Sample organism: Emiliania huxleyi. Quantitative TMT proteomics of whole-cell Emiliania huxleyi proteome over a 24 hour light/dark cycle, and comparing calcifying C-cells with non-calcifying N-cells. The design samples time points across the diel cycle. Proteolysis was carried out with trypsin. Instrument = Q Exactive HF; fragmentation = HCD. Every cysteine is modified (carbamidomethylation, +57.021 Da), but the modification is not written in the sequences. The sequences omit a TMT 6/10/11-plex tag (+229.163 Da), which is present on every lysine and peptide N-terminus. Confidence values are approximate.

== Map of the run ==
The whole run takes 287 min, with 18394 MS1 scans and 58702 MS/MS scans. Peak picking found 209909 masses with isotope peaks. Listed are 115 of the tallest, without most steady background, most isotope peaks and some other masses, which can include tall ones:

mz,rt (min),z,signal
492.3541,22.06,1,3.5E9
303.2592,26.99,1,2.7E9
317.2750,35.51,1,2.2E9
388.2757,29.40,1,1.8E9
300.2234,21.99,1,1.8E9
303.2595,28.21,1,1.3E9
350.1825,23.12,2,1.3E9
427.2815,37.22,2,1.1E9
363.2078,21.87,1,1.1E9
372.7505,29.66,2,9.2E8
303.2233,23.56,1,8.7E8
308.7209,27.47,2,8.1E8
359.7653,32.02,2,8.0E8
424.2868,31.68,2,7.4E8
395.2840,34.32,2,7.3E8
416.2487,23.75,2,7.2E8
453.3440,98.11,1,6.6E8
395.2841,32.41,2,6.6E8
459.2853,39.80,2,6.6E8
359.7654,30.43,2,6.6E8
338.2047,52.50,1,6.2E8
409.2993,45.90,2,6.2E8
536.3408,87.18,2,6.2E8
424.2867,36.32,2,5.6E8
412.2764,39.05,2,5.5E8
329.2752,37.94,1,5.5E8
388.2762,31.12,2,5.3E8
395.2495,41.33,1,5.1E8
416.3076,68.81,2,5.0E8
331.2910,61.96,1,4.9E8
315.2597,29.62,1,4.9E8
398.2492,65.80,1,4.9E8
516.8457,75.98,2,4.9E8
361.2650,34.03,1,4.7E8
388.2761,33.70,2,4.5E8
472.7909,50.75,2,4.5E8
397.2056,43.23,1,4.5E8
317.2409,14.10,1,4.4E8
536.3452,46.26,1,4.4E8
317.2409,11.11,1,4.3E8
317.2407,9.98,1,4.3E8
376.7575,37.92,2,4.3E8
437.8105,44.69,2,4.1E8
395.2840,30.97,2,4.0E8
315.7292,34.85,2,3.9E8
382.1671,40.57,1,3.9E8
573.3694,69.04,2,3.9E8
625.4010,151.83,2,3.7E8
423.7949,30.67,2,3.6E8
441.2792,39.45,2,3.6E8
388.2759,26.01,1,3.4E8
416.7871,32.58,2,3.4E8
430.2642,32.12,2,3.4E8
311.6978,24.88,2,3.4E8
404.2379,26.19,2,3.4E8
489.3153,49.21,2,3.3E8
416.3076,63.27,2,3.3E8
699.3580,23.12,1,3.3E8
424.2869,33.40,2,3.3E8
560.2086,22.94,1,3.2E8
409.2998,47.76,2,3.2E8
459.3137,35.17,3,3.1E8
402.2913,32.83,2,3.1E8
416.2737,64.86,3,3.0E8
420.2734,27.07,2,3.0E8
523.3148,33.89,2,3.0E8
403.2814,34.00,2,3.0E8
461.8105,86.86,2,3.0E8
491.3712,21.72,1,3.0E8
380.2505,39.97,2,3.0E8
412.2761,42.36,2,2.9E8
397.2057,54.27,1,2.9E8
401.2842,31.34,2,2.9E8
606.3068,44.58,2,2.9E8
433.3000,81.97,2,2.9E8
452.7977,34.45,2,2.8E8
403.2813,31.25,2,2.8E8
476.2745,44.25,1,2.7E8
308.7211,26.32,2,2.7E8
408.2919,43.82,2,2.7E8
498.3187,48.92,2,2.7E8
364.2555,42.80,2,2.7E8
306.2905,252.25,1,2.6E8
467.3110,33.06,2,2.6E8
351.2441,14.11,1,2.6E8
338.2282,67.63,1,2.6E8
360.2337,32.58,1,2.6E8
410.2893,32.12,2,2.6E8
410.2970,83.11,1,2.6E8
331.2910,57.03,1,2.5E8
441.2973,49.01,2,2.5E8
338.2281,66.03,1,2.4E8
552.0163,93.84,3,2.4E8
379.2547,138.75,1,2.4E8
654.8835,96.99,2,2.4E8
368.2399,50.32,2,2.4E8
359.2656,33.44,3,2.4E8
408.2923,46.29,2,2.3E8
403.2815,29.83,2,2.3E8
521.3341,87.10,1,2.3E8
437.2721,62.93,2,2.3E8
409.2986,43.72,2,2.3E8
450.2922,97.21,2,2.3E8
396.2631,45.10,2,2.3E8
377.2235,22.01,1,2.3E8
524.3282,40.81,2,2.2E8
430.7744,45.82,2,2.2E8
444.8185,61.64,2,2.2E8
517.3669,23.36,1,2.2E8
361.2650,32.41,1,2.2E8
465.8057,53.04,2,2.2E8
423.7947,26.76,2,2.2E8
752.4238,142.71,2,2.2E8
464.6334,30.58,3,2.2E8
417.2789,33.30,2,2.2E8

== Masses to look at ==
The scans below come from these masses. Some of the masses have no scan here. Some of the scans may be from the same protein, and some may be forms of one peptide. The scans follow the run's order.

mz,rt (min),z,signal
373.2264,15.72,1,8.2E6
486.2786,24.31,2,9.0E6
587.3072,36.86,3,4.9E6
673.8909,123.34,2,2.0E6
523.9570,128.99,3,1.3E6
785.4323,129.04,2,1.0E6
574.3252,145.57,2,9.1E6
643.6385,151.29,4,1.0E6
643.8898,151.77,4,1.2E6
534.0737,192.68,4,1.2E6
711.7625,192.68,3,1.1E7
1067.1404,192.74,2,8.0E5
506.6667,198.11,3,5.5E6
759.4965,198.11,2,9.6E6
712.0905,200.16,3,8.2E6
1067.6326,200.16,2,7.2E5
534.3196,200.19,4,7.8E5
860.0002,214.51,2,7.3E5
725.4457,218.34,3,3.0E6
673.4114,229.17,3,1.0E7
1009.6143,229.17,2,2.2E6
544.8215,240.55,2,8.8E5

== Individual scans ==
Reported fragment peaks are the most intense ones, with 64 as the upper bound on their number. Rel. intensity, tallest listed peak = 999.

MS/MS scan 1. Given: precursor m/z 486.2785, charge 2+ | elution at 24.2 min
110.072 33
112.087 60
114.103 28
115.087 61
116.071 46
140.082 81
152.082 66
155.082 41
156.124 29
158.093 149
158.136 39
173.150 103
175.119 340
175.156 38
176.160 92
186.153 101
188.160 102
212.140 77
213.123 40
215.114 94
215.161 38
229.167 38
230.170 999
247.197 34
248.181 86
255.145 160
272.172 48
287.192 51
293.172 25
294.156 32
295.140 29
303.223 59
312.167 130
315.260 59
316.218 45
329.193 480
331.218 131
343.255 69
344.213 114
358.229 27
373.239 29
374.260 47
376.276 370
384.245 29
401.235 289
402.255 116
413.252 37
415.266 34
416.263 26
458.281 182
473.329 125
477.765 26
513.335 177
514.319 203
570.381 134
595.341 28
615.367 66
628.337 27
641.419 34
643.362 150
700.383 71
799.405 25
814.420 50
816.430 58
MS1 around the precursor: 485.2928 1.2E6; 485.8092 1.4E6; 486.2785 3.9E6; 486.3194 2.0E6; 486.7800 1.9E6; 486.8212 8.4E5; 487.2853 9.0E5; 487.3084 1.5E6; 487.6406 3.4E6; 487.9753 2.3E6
Peptide call: NGLEGPR 0.99
Peak assignments: 112.087 immonium R-NH3; 158.093 y1-NH3; 175.119 y1; 230.170 whole tag; 255.145 y2-NH3; 272.172 y2; 312.167 y3-NH3; 316.218 a1; 329.193 y3; 344.213 b1; 373.239 a2; 401.235 b2; 477.765 p-NH3^2; 514.319 b3; 615.367 a4; 628.337 y6; 643.362 b4; 700.383 b5

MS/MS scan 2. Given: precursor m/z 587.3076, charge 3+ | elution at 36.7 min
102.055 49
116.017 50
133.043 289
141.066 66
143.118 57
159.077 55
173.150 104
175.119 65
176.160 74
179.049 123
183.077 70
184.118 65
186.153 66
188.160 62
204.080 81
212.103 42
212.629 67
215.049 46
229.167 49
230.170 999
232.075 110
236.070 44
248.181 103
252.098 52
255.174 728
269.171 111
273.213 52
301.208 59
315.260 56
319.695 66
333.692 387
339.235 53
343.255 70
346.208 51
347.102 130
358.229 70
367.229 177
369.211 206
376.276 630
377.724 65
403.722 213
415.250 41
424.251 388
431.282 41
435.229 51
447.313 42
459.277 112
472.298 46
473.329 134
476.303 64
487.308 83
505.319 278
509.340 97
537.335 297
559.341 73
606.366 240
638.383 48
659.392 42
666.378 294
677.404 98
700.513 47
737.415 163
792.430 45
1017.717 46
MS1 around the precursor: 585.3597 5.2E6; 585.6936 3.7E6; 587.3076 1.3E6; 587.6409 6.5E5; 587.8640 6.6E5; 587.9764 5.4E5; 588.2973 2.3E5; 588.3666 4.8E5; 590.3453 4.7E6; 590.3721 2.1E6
Peptide call: HGIEACADATEK 0.99
Peak assignments: 102.055 immonium E; 133.043 immonium C(cam); 184.118 b1^2; 204.080 internal-AC-CO; 212.629 b2^2; 230.170 whole tag; 232.075 internal-AC; 269.171 b3^2; 333.692 b4^2; 339.235 a1; 347.102 internal-CAD; 367.229 b1; 369.211 b5^2; 376.276 y1; 424.251 b2; 487.308 y2-H2O; 505.319 y2; 509.340 a3; 537.335 b3; 606.366 y3; 638.383 a4; 659.392 y4-H2O; 666.378 b4; 677.404 y4; 737.415 b5; 792.430 y5

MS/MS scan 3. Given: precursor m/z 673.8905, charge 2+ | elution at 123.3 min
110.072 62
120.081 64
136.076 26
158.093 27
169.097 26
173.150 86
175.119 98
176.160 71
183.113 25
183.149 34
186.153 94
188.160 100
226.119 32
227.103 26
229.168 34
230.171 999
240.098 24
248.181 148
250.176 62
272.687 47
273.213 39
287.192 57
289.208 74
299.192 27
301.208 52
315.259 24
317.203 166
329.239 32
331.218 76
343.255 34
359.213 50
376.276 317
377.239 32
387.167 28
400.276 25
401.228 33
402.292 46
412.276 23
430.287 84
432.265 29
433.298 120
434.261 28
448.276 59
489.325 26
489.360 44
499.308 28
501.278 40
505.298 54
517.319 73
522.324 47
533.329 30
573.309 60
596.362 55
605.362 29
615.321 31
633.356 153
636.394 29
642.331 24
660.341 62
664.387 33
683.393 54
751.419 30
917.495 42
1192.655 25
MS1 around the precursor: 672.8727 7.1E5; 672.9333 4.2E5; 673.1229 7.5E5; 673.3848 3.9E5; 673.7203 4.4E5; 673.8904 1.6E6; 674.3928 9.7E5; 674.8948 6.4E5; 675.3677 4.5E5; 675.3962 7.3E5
Peptide call: SLSFSYGK 0.99
Peak assignments: 120.081 immonium F; 136.076 immonium Y; 230.171 whole tag; 289.208 a1; 317.203 b1; 376.276 y1; 402.292 a2; 412.276 b2-H2O; 430.287 b2; 433.298 y2; 489.325 a3; 499.308 b3-H2O; 517.319 b3; 596.362 y3; 636.394 a4; 664.387 b4; 683.393 y4; 751.419 b5; 917.495 y6

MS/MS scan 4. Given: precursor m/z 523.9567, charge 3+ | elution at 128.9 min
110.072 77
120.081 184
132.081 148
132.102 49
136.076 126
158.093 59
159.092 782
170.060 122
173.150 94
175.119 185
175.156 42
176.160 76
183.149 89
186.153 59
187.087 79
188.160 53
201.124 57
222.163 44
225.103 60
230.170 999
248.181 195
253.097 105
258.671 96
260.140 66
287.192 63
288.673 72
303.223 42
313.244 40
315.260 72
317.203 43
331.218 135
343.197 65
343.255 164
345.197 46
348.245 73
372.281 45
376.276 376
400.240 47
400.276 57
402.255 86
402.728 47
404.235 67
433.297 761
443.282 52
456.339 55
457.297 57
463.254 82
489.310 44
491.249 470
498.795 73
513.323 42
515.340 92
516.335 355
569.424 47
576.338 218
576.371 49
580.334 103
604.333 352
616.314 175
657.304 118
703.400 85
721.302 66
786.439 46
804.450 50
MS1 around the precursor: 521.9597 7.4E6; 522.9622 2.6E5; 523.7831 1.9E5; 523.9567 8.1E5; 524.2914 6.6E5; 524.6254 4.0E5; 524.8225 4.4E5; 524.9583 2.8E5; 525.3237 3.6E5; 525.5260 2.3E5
Peptide call: TCIVTWM(ox)GK 0.99
Peak assignments: 159.092 immonium W; 230.170 whole tag; 303.223 a1; 331.218 b1; 376.276 y1; 433.297 y2; 463.254 a2; 491.249 b2; 516.335 y3-CH4SO; 576.338 a3; 580.334 y3; 604.333 b3; 703.400 b4; 786.439 b5-H2O; 804.450 b5

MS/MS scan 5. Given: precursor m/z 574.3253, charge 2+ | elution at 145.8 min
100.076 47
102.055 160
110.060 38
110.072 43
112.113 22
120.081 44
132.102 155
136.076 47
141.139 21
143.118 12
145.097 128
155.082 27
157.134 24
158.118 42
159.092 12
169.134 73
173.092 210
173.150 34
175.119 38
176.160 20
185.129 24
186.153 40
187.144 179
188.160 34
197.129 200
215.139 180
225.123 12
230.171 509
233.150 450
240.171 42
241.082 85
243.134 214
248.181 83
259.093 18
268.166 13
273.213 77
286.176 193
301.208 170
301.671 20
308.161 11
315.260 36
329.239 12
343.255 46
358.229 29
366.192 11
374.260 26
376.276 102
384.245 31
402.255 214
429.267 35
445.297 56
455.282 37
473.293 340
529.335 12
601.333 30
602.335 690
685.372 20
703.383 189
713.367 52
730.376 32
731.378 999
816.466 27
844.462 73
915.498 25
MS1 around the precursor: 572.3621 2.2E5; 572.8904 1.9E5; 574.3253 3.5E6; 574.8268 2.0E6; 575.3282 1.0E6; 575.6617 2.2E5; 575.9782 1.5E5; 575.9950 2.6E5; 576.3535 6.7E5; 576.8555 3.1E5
Peptide call: ATAEEIATL 0.99
Peak assignments: 102.055 immonium E; 132.102 y1; 145.097 internal-TA-CO; 155.082 internal-TA-H2O; 157.134 internal-IA-CO; 173.092 internal-TA; 185.129 internal-IA; 215.139 y2-H2O; 225.123 internal-EI-H2O; 230.171 whole tag; 233.150 y2; 241.082 internal-EE-H2O; 243.134 internal-EI; 259.093 internal-EE; 273.213 a1; 286.176 y3-H2O; 301.208 b1; 374.260 a2; 384.245 b2-H2O; 402.255 b2; 445.297 a3; 455.282 b3-H2O; 473.293 b3; 602.335 b4; 703.383 a5; 713.367 b5-H2O; 731.378 b5; 816.466 a6; 844.462 b6; 915.498 b7

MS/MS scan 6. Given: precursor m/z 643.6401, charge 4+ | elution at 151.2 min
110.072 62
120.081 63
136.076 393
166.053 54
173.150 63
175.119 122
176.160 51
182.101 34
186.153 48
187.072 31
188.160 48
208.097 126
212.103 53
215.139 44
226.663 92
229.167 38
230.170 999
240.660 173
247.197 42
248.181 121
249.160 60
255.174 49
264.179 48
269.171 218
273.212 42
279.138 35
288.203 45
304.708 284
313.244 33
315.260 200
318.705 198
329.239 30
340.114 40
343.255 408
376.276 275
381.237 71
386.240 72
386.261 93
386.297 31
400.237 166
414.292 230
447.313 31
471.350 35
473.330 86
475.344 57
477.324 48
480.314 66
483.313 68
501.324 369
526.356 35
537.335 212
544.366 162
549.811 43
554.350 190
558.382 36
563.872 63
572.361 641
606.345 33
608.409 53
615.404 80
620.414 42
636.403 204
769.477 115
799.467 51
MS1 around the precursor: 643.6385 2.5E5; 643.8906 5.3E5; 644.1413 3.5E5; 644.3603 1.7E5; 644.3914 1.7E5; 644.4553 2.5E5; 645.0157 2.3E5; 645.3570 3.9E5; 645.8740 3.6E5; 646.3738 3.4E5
Peptide call: LHGVYLEGAVLKPNM(ox)VK 0.99
Peak assignments: 110.072 immonium H; 136.076 immonium Y; 230.170 whole tag; 240.660 b2^2; 269.171 b3^2; 315.260 a1; 318.705 b4^2; 343.255 b1; 376.276 y1; 400.237 b5^2; 475.344 y2; 480.314 b2; 537.335 b3; 549.811 b8^2; 558.382 y3-CH4SO; 608.409 a4; 636.403 b4; 769.477 y5-CH4SO; 799.467 b5

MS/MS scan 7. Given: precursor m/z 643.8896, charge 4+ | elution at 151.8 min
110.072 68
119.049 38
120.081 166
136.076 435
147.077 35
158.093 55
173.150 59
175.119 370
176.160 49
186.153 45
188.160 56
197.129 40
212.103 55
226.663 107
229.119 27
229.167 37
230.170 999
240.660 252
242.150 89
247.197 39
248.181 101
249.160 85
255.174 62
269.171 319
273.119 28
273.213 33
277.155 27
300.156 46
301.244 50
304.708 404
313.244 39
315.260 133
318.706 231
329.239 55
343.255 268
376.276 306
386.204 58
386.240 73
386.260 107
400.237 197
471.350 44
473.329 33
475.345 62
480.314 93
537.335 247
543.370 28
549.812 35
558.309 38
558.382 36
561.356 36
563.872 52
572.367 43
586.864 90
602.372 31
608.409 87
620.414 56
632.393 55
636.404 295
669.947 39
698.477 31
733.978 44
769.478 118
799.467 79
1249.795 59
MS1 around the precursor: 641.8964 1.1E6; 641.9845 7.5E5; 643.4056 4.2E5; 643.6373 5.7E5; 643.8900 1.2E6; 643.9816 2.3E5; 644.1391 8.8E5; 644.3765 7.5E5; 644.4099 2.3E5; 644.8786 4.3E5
Peptide call: LHGVYLEGAVLKPNM(ox)VK isolated at M+1 0.98
Peak assignments: 110.072 immonium H; 136.076 immonium Y; 212.103 internal-PN; 230.170 whole tag; 240.660 b2^2; 249.160 internal-YL-CO; 269.171 b3^2; 277.155 internal-YL; 300.156 internal-LEG; 315.260 a1; 318.706 b4^2; 343.255 b1; 376.276 y1; 400.237 b5^2; 471.350 internal-LK; 475.345 y2; 480.314 b2; 537.335 b3; 549.812 b8^2; 558.382 y3-CH4SO; 608.409 a4; 636.404 b4; 769.478 y5-CH4SO; 799.467 b5

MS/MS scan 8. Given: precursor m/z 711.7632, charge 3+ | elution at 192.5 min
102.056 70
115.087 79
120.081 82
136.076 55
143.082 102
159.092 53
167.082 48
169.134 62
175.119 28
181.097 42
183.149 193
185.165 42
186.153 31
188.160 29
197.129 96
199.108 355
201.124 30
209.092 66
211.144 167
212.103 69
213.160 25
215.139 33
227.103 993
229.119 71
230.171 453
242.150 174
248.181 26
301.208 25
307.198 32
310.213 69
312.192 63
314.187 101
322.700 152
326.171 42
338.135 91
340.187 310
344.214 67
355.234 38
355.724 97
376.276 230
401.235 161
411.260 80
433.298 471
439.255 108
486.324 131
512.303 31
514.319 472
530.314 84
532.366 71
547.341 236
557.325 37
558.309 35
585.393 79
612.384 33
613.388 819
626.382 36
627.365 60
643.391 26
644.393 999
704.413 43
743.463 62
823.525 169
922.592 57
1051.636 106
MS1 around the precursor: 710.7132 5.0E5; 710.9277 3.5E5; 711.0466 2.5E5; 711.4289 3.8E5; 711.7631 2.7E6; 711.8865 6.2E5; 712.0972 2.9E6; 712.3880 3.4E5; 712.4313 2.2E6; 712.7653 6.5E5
Peptide call: NGLVPIVEPEIVPNGK 0.99
Peak assignments: 102.056 immonium E; 169.134 internal-VP-CO; 183.149 internal-PI-CO; 185.165 internal-LV-CO; 197.129 internal-VP; 199.108 internal-EP-CO; 201.124 internal-VE-CO; 209.092 internal-EP-H2O; 211.144 internal-PI; 212.103 internal-PN; 213.160 internal-LV; 227.103 internal-EP; 229.119 internal-VE; 230.171 whole tag; 310.213 internal-LVP; 314.187 y4-NH3^2; 322.700 y4^2; 326.171 internal-VEP; 340.187 internal-PEI; 344.214 b1; 376.276 y1; 401.235 b2; 433.298 y2; 439.255 internal-PIVE; 486.324 a3; 514.319 b3; 530.314 y3-NH3; 547.341 y3; 585.393 a4; 613.388 b4; 626.382 y4-H2O; 627.365 y4-NH3; 644.393 y4; 743.463 y5; 823.525 b6; 922.592 b7; 1051.636 b8

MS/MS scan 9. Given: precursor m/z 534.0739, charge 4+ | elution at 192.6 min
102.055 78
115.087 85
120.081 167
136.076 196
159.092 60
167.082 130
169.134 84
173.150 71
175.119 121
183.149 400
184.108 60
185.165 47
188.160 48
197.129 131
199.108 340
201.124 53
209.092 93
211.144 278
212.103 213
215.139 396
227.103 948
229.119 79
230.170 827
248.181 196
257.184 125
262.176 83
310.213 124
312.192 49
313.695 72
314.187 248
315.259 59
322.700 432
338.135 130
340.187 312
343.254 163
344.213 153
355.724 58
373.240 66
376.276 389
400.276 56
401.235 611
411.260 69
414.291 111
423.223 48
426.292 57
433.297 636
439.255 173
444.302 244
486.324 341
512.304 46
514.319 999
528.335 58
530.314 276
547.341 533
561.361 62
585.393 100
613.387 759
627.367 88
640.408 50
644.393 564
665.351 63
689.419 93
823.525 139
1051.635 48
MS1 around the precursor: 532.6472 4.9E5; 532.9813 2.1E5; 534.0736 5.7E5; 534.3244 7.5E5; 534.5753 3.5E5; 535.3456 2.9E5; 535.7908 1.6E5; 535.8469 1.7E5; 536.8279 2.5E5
Same neutral mass as scan 8, at another charge and at about the same time. Recurring here: scan 8's b4, b6, b8, y1, y2, y3, y4 and y4^2.
Peptide call: NGLVPIVEPEIVPNGK 0.99
Peak assignments: 102.055 immonium E; 169.134 internal-VP-CO; 183.149 internal-PI-CO; 184.108 internal-PN-CO; 197.129 internal-VP; 199.108 internal-EP-CO; 201.124 internal-VE-CO; 209.092 internal-EP-H2O; 211.144 internal-PI; 212.103 internal-PN; 227.103 internal-EP; 229.119 internal-VE; 230.170 whole tag; 310.213 internal-LVP; 314.187 y4-NH3^2; 322.700 y4^2; 340.187 internal-PEI; 344.213 b1; 373.240 a2; 376.276 y1; 401.235 b2; 433.297 y2; 439.255 internal-PIVE; 486.324 a3; 514.319 b3; 530.314 y3-NH3; 547.341 y3; 585.393 a4; 613.387 b4; 627.367 y4-NH3; 644.393 y4; 665.351 internal-PIVEPE; 823.525 b6; 1051.635 b8

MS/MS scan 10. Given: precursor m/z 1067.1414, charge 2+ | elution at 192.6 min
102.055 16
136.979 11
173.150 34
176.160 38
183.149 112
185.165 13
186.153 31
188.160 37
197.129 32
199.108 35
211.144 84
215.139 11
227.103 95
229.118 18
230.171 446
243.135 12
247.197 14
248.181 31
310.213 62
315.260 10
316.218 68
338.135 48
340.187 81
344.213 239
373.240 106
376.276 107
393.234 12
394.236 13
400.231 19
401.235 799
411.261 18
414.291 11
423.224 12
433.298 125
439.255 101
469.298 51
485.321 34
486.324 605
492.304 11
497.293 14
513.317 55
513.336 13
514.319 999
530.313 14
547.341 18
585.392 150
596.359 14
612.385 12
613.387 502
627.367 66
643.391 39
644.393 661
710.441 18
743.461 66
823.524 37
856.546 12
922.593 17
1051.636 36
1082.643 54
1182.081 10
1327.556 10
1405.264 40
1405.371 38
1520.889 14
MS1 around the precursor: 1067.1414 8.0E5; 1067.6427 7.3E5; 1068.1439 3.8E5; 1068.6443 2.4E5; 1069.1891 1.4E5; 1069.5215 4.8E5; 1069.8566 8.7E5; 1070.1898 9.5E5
The same neutral mass as scan 8, in a different charge state and at about the same time. The peaks in common include that scan's b6, b7, b8, y1, y2, y3, y4 and y5.
Peptide call: NGLVPIVEPEIVPNGK 0.99
Peak assignments: 102.055 immonium E; 183.149 internal-PI-CO; 197.129 internal-VP; 199.108 internal-EP-CO; 211.144 internal-PI; 215.139 internal-EI-CO; 227.103 internal-EP; 229.118 internal-VE; 230.171 whole tag; 243.135 internal-EI; 310.213 internal-LVP; 316.218 a1; 340.187 internal-PEI; 344.213 b1; 373.240 a2; 376.276 y1; 401.235 b2; 433.298 y2; 439.255 internal-PIVE; 486.324 a3; 497.293 b3-NH3; 514.319 b3; 530.313 y3-NH3; 547.341 y3; 585.392 a4; 596.359 b4-NH3; 613.387 b4; 627.367 y4-NH3; 644.393 y4; 710.441 b5; 743.461 y5; 823.524 b6; 856.546 y6; 922.593 b7; 1051.636 b8; 1082.643 y8; 1520.889 y12

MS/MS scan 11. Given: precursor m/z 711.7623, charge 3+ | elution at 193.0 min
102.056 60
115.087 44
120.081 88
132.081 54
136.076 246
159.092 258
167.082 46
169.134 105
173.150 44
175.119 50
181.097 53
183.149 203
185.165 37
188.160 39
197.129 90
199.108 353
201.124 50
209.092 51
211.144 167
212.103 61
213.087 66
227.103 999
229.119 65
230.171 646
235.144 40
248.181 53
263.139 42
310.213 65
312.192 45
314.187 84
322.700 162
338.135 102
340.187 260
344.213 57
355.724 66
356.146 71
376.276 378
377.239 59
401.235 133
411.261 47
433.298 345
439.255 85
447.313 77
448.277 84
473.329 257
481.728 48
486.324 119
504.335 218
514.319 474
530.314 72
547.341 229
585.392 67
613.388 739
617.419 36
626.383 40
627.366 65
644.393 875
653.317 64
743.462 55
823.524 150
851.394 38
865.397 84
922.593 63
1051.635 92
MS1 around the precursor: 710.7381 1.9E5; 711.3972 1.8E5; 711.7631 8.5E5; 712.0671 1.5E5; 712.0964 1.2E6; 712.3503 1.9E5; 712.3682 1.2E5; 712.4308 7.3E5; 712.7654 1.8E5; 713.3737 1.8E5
Same neutral mass as scan 9, at another charge and at about the same time. The peaks in common include scan 9's b4, b6, b8, y1, y2, y3, y4 and y4^2.
Peptide call: NGLVPIVEPEIVPNGK 0.99
Peak assignments: 102.056 immonium E; 169.134 internal-VP-CO; 183.149 internal-PI-CO; 197.129 internal-VP; 199.108 internal-EP-CO; 201.124 internal-VE-CO; 209.092 internal-EP-H2O; 211.144 internal-PI; 212.103 internal-PN; 227.103 internal-EP; 229.119 internal-VE; 230.171 whole tag; 310.213 internal-LVP; 314.187 y4-NH3^2; 322.700 y4^2; 338.135 internal-EPE-H2O; 340.187 internal-PEI; 344.213 b1; 356.146 internal-EPE; 376.276 y1; 401.235 b2; 433.298 y2; 439.255 internal-PIVE; 486.324 a3; 514.319 b3; 530.314 y3-NH3; 547.341 y3; 585.392 a4; 613.388 b4; 626.383 y4-H2O; 627.366 y4-NH3; 644.393 y4; 743.462 y5; 823.524 b6; 922.593 b7; 1051.635 b8

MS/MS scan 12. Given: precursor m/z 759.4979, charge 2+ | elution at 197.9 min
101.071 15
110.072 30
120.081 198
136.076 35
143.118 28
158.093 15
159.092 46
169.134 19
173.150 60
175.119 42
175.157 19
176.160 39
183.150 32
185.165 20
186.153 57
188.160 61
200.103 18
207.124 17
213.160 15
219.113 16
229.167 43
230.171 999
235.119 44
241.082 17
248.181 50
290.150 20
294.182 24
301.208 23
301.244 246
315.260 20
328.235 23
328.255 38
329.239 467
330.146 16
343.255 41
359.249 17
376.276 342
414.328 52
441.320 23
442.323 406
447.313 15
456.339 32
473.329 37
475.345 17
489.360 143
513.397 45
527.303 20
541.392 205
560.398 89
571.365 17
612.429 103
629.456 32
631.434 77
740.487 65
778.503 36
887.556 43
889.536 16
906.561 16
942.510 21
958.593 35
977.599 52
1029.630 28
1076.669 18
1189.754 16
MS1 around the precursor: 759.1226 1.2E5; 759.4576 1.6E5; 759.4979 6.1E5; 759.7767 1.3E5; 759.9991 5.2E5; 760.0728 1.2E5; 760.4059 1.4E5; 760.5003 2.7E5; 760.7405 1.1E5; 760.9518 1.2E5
Peptide call: VLVAQFAALK 0.99
Peak assignments: 101.071 immonium Q; 120.081 immonium F; 185.165 internal-LV-CO; 200.103 internal-AQ; 213.160 internal-LV; 219.113 internal-FA; 230.171 whole tag; 290.150 internal-FAA; 301.244 a1; 329.239 b1; 359.249 y1-NH3; 376.276 y1; 414.328 a2; 442.323 b2; 489.360 y2; 513.397 a3; 541.392 b3; 560.398 y3; 612.429 b4; 631.434 y4; 740.487 b5; 778.503 y5; 887.556 b6; 889.536 y6-NH3; 906.561 y6; 958.593 b7; 977.599 y7; 1029.630 b8; 1076.669 y8; 1189.754 y9

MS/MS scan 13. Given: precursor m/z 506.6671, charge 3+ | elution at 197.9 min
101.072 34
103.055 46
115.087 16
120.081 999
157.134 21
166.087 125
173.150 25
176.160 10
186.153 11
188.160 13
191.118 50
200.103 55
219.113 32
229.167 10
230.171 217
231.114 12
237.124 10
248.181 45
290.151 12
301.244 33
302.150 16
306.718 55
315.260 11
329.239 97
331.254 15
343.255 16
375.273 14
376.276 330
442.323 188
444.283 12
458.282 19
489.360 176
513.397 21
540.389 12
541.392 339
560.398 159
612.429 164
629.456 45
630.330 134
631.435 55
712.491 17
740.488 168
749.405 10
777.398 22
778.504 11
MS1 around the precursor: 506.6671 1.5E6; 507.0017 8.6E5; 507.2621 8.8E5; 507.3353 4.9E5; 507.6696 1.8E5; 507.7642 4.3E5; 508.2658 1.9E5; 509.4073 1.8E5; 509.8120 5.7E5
The same neutral mass as scan 12, in a different charge state and at about the same time. Recurring here: that scan's b3, b4, b5, y1, y2, y3, y4 and y5.
Peptide call: VLVAQFAALK 0.99
Peak assignments: 101.072 immonium Q; 120.081 immonium F; 191.118 internal-FA-CO; 200.103 internal-AQ; 219.113 internal-FA; 230.171 whole tag; 290.151 internal-FAA; 301.244 a1; 329.239 b1; 376.276 y1; 442.323 b2; 489.360 y2; 513.397 a3; 541.392 b3; 560.398 y3; 612.429 b4; 631.435 y4; 712.491 a5; 740.488 b5; 778.504 y5

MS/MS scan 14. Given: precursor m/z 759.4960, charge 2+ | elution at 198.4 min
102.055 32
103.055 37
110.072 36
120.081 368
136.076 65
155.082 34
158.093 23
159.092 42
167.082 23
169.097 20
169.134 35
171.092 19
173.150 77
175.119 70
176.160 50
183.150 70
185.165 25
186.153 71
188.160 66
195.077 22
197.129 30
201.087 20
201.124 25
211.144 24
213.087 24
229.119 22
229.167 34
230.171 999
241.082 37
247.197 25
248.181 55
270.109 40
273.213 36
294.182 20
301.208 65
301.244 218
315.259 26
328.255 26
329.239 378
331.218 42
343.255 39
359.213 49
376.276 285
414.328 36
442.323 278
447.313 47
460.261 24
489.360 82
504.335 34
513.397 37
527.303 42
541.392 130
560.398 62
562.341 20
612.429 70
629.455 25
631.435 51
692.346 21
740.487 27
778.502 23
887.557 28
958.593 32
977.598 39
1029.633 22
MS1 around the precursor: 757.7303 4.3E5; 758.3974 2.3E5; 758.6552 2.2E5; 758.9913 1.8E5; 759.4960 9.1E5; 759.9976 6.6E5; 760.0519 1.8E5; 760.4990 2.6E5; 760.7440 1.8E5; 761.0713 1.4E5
Same neutral mass as scan 13, at another charge. Recurring here: that scan's b3, b4, b5, y1, y2, y3, y4 and y5.
Peptide call: VLVAQFAALK 0.99
Peak assignments: 120.081 immonium F; 230.171 whole tag; 301.244 a1; 329.239 b1; 376.276 y1; 414.328 a2; 442.323 b2; 489.360 y2; 513.397 a3; 541.392 b3; 560.398 y3; 612.429 b4; 631.435 y4; 740.487 b5; 778.502 y5; 887.557 b6; 958.593 b7; 977.598 y7; 1029.633 b8

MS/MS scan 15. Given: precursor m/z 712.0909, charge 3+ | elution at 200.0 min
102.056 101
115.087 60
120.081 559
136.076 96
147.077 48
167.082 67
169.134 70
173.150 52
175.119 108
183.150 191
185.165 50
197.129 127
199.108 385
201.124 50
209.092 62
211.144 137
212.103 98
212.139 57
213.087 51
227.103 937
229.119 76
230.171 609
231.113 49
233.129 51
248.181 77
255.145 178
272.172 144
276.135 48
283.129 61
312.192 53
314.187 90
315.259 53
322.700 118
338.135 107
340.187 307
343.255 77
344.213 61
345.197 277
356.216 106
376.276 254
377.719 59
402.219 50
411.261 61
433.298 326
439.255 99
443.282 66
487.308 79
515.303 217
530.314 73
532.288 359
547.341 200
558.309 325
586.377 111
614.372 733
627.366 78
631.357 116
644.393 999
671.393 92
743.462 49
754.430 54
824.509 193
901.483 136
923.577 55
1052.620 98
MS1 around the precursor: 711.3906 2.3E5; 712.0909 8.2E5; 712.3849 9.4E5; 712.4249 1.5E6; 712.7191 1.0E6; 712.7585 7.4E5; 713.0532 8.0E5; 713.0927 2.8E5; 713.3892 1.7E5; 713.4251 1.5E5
Compared with scan 10, the neutral mass is about 0.98 Da heavier. The peaks in common include scan 10's y1, y2, y3, y4 and y5. Shifted by that mass: that scan's b1 to 345.197, b2 to 402.219, b3 to 515.303, b4 to 614.372, b6 to 824.509.
Peptide call: N(deam)GLVPIVEPEIVPNGK 0.98
Peak assignments: 102.056 immonium E; 230.171 whole tag; 314.187 y4-NH3^2; 322.700 y4^2; 340.187 internal-PEI; 345.197 b1; 376.276 y1; 402.219 b2; 433.298 y2; 439.255 internal-PIVE; 487.308 a3; 515.303 b3; 530.314 y3-NH3; 547.341 y3; 586.377 a4; 614.372 b4; 627.366 y4-NH3; 644.393 y4; 743.462 y5; 824.509 b6; 923.577 b7; 1052.620 b8

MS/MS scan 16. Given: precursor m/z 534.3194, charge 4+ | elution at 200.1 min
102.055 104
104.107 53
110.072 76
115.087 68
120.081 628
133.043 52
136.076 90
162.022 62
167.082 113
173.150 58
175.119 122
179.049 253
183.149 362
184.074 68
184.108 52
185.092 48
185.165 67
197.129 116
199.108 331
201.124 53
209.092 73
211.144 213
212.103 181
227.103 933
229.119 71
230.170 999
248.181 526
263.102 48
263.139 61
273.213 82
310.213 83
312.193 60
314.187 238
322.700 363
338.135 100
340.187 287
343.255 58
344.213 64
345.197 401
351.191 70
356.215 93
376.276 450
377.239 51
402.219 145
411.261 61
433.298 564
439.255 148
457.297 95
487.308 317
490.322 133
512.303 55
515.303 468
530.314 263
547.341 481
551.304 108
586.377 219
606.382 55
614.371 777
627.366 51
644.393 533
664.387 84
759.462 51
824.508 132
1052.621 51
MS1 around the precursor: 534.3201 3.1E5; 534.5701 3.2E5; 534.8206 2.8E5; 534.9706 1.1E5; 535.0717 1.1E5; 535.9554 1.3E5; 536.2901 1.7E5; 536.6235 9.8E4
Same neutral mass as scan 15, in a different charge state and at about the same time. Recurring here: scan 15's b4, b6, b8, y1, y2, y3, y4 and y4^2.
Peptide call: N(deam)GLVPIVEPEIVPNGK 0.98
Peak assignments: 102.055 immonium E; 183.149 internal-PI-CO; 184.108 internal-PN-CO; 197.129 internal-VP; 199.108 internal-EP-CO; 201.124 internal-VE-CO; 209.092 internal-EP-H2O; 211.144 internal-PI; 212.103 internal-PN; 227.103 internal-EP; 229.119 internal-VE; 230.170 whole tag; 310.213 internal-LVP; 314.187 y4-NH3^2; 322.700 y4^2; 340.187 internal-PEI; 345.197 b1; 376.276 y1; 402.219 b2; 433.298 y2; 439.255 internal-PIVE; 487.308 a3; 515.303 b3; 530.314 y3-NH3; 547.341 y3; 586.377 a4; 614.371 b4; 627.366 y4-NH3; 644.393 y4; 824.508 b6; 1052.621 b8

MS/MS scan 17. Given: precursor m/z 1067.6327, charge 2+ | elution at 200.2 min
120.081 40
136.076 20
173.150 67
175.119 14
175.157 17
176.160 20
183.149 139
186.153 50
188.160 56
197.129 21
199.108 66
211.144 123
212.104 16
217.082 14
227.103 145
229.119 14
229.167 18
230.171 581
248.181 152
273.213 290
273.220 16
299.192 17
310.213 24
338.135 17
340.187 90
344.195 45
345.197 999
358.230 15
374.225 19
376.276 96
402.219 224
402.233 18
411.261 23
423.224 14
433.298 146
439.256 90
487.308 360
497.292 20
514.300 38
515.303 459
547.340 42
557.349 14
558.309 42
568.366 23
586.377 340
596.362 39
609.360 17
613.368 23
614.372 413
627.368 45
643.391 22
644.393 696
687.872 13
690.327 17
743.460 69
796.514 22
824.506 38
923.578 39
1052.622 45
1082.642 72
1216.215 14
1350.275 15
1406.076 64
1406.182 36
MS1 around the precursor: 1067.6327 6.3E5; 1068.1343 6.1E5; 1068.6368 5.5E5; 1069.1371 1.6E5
Same neutral mass as scan 15, at another charge and at about the same time. Shared peaks include that scan's b6, b7, b8, y1, y2, y3, y4 and y5.
Peptide call: N(deam)GLVPIVEPEIVPNGK 0.99
Peak assignments: 183.149 internal-PI-CO; 197.129 internal-VP; 199.108 internal-EP-CO; 211.144 internal-PI; 212.104 internal-PN; 227.103 internal-EP; 229.119 internal-VE; 230.171 whole tag; 310.213 internal-LVP; 340.187 internal-PEI; 345.197 b1; 374.225 a2; 376.276 y1; 402.219 b2; 433.298 y2; 439.256 internal-PIVE; 487.308 a3; 497.292 b3-H2O; 515.303 b3; 547.340 y3; 586.377 a4; 596.362 b4-H2O; 614.372 b4; 627.368 y4-NH3; 644.393 y4; 743.460 y5; 796.514 a6; 824.506 b6; 923.578 b7; 1052.622 b8; 1082.642 y8

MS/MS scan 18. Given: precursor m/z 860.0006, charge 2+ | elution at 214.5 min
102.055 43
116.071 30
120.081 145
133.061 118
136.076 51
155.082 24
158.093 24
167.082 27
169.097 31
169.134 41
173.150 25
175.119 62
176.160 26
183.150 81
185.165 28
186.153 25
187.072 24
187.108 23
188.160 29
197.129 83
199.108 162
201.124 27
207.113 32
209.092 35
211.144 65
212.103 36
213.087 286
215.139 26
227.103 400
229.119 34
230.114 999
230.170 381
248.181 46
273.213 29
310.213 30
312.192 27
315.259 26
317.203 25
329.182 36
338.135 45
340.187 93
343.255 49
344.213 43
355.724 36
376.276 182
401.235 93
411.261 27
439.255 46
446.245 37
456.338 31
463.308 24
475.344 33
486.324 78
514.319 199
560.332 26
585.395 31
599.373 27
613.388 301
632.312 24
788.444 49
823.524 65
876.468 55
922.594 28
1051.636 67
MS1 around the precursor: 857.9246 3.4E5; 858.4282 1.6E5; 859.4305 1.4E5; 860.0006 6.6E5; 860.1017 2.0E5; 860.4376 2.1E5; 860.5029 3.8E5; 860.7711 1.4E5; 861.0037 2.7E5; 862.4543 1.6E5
Compared with scan 11, the neutral mass is about 414.28 Da lighter. Recurring here: that scan's b1, b2, b3, b4, b6, b7 and b8. Shifted by that mass: that scan's y3 to 133.061 (y1 here), y4 to 230.114 (y2 here), y5 to 329.182 (y3 here).
Peptide call: NGLVPIVEPEIVPN 0.99
Peak assignments: 102.055 immonium E; 133.061 y1; 169.134 internal-VP-CO; 183.150 internal-PI-CO; 197.129 internal-VP; 199.108 internal-EP-CO; 201.124 internal-VE-CO; 209.092 internal-EP-H2O; 211.144 internal-PI; 212.103 y2-H2O; 213.087 y2-NH3; 227.103 internal-EP; 229.119 internal-VE; 230.114 y2; 230.170 whole tag; 310.213 internal-LVP; 329.182 y3; 340.187 internal-PEI; 344.213 b1; 401.235 b2; 439.255 internal-PIVE; 486.324 a3; 514.319 b3; 585.395 a4; 613.388 b4; 823.524 b6; 922.594 b7; 1051.636 b8

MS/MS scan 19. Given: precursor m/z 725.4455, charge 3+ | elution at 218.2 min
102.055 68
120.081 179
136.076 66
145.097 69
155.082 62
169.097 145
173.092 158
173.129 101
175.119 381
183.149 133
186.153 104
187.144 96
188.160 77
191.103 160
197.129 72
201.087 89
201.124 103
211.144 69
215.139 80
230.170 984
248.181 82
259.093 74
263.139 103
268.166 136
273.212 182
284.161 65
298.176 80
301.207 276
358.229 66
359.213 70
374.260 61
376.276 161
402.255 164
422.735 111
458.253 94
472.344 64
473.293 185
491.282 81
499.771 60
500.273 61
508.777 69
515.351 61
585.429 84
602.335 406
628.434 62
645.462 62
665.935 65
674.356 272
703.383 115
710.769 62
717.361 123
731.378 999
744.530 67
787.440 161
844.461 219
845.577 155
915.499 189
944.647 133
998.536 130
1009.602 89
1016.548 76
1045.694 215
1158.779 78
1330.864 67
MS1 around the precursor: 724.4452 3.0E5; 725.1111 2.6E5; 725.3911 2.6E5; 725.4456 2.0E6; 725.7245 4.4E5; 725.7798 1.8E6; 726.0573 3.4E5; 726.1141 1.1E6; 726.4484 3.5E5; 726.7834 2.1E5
Against scan 5, this peptide measures about 1026.68 Da heavier. The peaks in common include scan 5's b1, b2, b3, b4, b5, b6 and b7. Shifted by that mass: scan 5's y1 to 1158.779 (y8 here).
Peptide call: ATAEEIATLTVTVLKR 0.99
Peak assignments: 102.055 immonium E; 145.097 internal-TA-CO; 155.082 internal-TA-H2O; 173.092 internal-TA; 173.129 internal-TV-CO; 175.119 y1; 187.144 internal-TL-CO; 197.129 internal-TL-H2O; 201.087 internal-AE; 201.124 internal-TV; 215.139 internal-TL; 230.170 whole tag; 259.093 internal-EE; 273.212 a1; 301.207 b1; 374.260 a2; 402.255 b2; 473.293 b3; 515.351 y2-NH3; 602.335 b4; 628.434 y3-NH3; 645.462 y3; 665.935 y10^2; 703.383 a5; 731.378 b5; 744.530 y4; 844.461 b6; 845.577 y5; 915.499 b7; 944.647 y6; 998.536 b8-H2O; 1016.548 b8; 1045.694 y7; 1158.779 y8; 1330.864 y10

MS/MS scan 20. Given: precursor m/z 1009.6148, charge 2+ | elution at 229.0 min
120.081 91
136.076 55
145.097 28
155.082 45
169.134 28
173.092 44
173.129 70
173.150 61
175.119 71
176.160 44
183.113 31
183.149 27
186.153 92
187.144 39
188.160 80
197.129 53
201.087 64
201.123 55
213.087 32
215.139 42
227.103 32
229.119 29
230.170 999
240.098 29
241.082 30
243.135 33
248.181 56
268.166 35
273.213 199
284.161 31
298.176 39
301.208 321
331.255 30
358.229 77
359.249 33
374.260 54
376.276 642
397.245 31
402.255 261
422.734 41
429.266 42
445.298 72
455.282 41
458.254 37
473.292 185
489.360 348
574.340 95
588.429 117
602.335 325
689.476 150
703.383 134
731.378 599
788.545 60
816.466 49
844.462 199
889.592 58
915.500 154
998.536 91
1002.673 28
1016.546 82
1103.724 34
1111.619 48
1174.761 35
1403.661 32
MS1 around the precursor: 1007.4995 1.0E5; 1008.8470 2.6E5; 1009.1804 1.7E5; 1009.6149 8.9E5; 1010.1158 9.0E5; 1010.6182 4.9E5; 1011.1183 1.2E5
Against scan 19, the neutral mass is about 156.10 Da lighter. Shared peaks include scan 19's b1, b2, b3, b4, b5, b6, b7 and b8. Shifted by that mass: that scan's y3 to 489.360 (y2 here), y4 to 588.429 (y3 here), y5 to 689.476 (y4 here), y6 to 788.545 (y5 here), y7 to 889.592 (y6 here).
Peptide call: ATAEEIATLTVTVLK 0.99
Peak assignments: 145.097 internal-TA-CO; 155.082 internal-TA-H2O; 173.092 internal-TA; 173.129 internal-TV-CO; 183.113 internal-TV-H2O; 187.144 internal-TL-CO; 197.129 internal-TL-H2O; 201.087 internal-AE; 201.123 internal-TV; 215.139 internal-TL; 230.170 whole tag; 243.135 internal-EI; 273.213 a1; 301.208 b1; 359.249 y1-NH3; 374.260 a2; 376.276 y1; 402.255 b2; 445.298 a3; 455.282 b3-H2O; 473.292 b3; 489.360 y2; 574.340 a4; 588.429 y3; 602.335 b4; 689.476 y4; 703.383 a5; 731.378 b5; 788.545 y5; 816.466 a6; 844.462 b6; 889.592 y6; 915.500 b7; 998.536 b8-H2O; 1002.673 y7; 1016.546 b8; 1103.724 y8; 1111.619 b9-H2O; 1174.761 y9

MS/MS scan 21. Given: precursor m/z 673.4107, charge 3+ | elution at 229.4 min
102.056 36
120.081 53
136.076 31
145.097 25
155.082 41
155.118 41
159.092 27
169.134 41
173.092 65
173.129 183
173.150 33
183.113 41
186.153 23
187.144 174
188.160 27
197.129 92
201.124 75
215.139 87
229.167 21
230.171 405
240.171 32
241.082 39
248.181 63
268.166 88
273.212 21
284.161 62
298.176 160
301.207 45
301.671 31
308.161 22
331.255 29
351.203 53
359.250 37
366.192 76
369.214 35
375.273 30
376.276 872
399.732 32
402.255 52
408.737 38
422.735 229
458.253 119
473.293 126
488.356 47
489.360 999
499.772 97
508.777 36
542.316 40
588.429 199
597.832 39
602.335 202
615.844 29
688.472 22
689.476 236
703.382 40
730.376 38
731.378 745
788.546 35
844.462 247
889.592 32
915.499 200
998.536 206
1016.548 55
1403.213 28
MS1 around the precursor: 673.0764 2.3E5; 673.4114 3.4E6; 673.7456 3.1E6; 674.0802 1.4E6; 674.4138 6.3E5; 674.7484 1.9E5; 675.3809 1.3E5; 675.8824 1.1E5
The same neutral mass as scan 20, in a different charge state and at about the same time. Shared peaks include that scan's b7, b8, y1, y2, y3, y4, y5 and y6.
Peptide call: ATAEEIATLTVTVLK 0.99
Peak assignments: 102.056 immonium E; 145.097 internal-TA-CO; 155.082 internal-TA-H2O; 173.092 internal-TA; 173.129 internal-TV-CO; 183.113 internal-TV-H2O; 187.144 internal-TL-CO; 197.129 internal-TL-H2O; 201.124 internal-TV; 215.139 internal-TL; 230.171 whole tag; 273.212 a1; 301.207 b1; 359.250 y1-NH3; 376.276 y1; 402.255 b2; 473.293 b3; 489.360 y2; 588.429 y3; 602.335 b4; 689.476 y4; 703.382 a5; 731.378 b5; 788.546 y5; 844.462 b6; 889.592 y6; 915.499 b7; 998.536 b8-H2O; 1016.548 b8

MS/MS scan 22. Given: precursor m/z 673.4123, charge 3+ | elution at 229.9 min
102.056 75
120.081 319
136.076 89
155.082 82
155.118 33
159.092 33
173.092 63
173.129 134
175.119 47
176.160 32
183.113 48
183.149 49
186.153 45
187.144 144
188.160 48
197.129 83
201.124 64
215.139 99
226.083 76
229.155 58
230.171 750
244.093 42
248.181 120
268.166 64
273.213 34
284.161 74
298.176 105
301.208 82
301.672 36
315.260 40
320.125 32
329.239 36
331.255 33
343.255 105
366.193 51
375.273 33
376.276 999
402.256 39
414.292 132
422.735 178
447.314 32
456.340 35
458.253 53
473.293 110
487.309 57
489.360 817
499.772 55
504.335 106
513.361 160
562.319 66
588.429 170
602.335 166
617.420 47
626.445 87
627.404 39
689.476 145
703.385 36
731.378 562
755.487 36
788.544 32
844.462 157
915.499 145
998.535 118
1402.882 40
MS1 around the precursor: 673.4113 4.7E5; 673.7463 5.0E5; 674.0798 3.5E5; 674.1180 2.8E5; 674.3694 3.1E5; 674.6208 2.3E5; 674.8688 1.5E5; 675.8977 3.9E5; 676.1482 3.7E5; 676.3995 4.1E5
The same neutral mass as scan 20, in a different charge state. Shared peaks include scan 20's b5, b6, b7, y1, y2, y3, y4 and y5.
Peptide call: ATAEEIATLTVTVLK 0.99
Peak assignments: 102.056 immonium E; 155.082 internal-TA-H2O; 173.092 internal-TA; 173.129 internal-TV-CO; 183.113 internal-TV-H2O; 187.144 internal-TL-CO; 197.129 internal-TL-H2O; 201.124 internal-TV; 215.139 internal-TL; 230.171 whole tag; 273.213 a1; 301.208 b1; 376.276 y1; 402.256 b2; 473.293 b3; 489.360 y2; 588.429 y3; 602.335 b4; 689.476 y4; 703.385 a5; 731.378 b5; 788.544 y5; 844.462 b6; 915.499 b7; 998.535 b8-H2O

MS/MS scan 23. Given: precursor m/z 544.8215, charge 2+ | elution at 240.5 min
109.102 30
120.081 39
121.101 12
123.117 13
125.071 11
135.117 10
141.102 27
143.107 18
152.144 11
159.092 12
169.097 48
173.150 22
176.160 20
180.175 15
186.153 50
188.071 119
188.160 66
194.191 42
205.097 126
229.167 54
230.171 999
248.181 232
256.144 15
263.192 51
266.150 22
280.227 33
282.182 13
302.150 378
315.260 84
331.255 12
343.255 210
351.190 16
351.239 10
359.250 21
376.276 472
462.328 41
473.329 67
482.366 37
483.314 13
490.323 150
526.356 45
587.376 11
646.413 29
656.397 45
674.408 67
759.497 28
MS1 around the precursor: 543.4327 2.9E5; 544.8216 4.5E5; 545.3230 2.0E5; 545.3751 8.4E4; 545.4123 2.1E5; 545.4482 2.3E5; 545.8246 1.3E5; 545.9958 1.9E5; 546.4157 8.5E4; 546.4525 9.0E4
Peptide call: LFPSLPW 0.99
Peak assignments: 120.081 immonium F; 159.092 immonium W; 205.097 y1; 230.171 whole tag; 302.150 y2; 315.260 a1; 343.255 b1; 462.328 a2; 490.323 b2; 587.376 b3; 646.413 a4; 656.397 b4-H2O; 674.408 b4

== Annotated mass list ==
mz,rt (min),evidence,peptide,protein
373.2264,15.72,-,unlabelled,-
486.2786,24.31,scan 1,NGLEGPR,fructose-bisphosphate aldolase (A0A6T0BKL7)
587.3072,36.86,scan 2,HGIEACADATEK,fructose-bisphosphate aldolase (A0A6T0BKL7)
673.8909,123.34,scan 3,SLSFSYGK,fructose-bisphosphate aldolase (A0A6T0BKL7)
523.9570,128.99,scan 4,TCIVTWM(ox)GK,fructose-bisphosphate aldolase (A0A6T0BKL7)
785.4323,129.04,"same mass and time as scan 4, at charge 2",TCIVTWM(ox)GK,fructose-bisphosphate aldolase (A0A6T0BKL7)
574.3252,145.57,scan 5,ATAEEIATL,fructose-bisphosphate aldolase (A0A6T0BKL7)
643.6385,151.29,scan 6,LHGVYLEGAVLKPNM(ox)VK,fructose-bisphosphate aldolase (A0A6T0BKL7)
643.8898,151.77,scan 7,LHGVYLEGAVLKPNM(ox)VK isolated at M+1,fructose-bisphosphate aldolase (A0A6T0BKL7)
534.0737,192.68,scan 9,NGLVPIVEPEIVPNGK,fructose-bisphosphate aldolase (A0A6T0BKL7)
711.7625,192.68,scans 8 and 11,NGLVPIVEPEIVPNGK,fructose-bisphosphate aldolase (A0A6T0BKL7)
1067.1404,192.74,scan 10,NGLVPIVEPEIVPNGK,fructose-bisphosphate aldolase (A0A6T0BKL7)
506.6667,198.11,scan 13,VLVAQFAALK,fructose-bisphosphate aldolase (A0A6T0BKL7)
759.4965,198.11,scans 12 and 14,VLVAQFAALK,fructose-bisphosphate aldolase (A0A6T0BKL7)
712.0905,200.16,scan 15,N(deam)GLVPIVEPEIVPNGK,fructose-bisphosphate aldolase (A0A6T0BKL7)
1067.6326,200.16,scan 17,N(deam)GLVPIVEPEIVPNGK,fructose-bisphosphate aldolase (A0A6T0BKL7)
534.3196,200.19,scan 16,N(deam)GLVPIVEPEIVPNGK,fructose-bisphosphate aldolase (A0A6T0BKL7)
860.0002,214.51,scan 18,NGLVPIVEPEIVPN,fructose-bisphosphate aldolase (A0A6T0BKL7)
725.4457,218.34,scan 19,ATAEEIATLTVTVLKR,fructose-bisphosphate aldolase (A0A6T0BKL7)
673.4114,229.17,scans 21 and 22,ATAEEIATLTVTVLK,fructose-bisphosphate aldolase (A0A6T0BKL7)
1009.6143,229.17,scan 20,ATAEEIATLTVTVLK,fructose-bisphosphate aldolase (A0A6T0BKL7)
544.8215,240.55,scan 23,LFPSLPW,fructose-bisphosphate aldolase (A0A6T0BKL7)

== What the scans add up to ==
- Scans 1, 2, 3, 4, 5, 6, 7, 8, 9, 10, 11, 12, 13, 14, 15, 16, 17, 18, 19, 20, 21, 22 and 23: 12 peptides of fructose-bisphosphate aldolase (EHUX00137_LOCUS43421, A0A6T0BKL7). These scans cover residues 190-267, 303-317 and 322-330 of its 377 residues.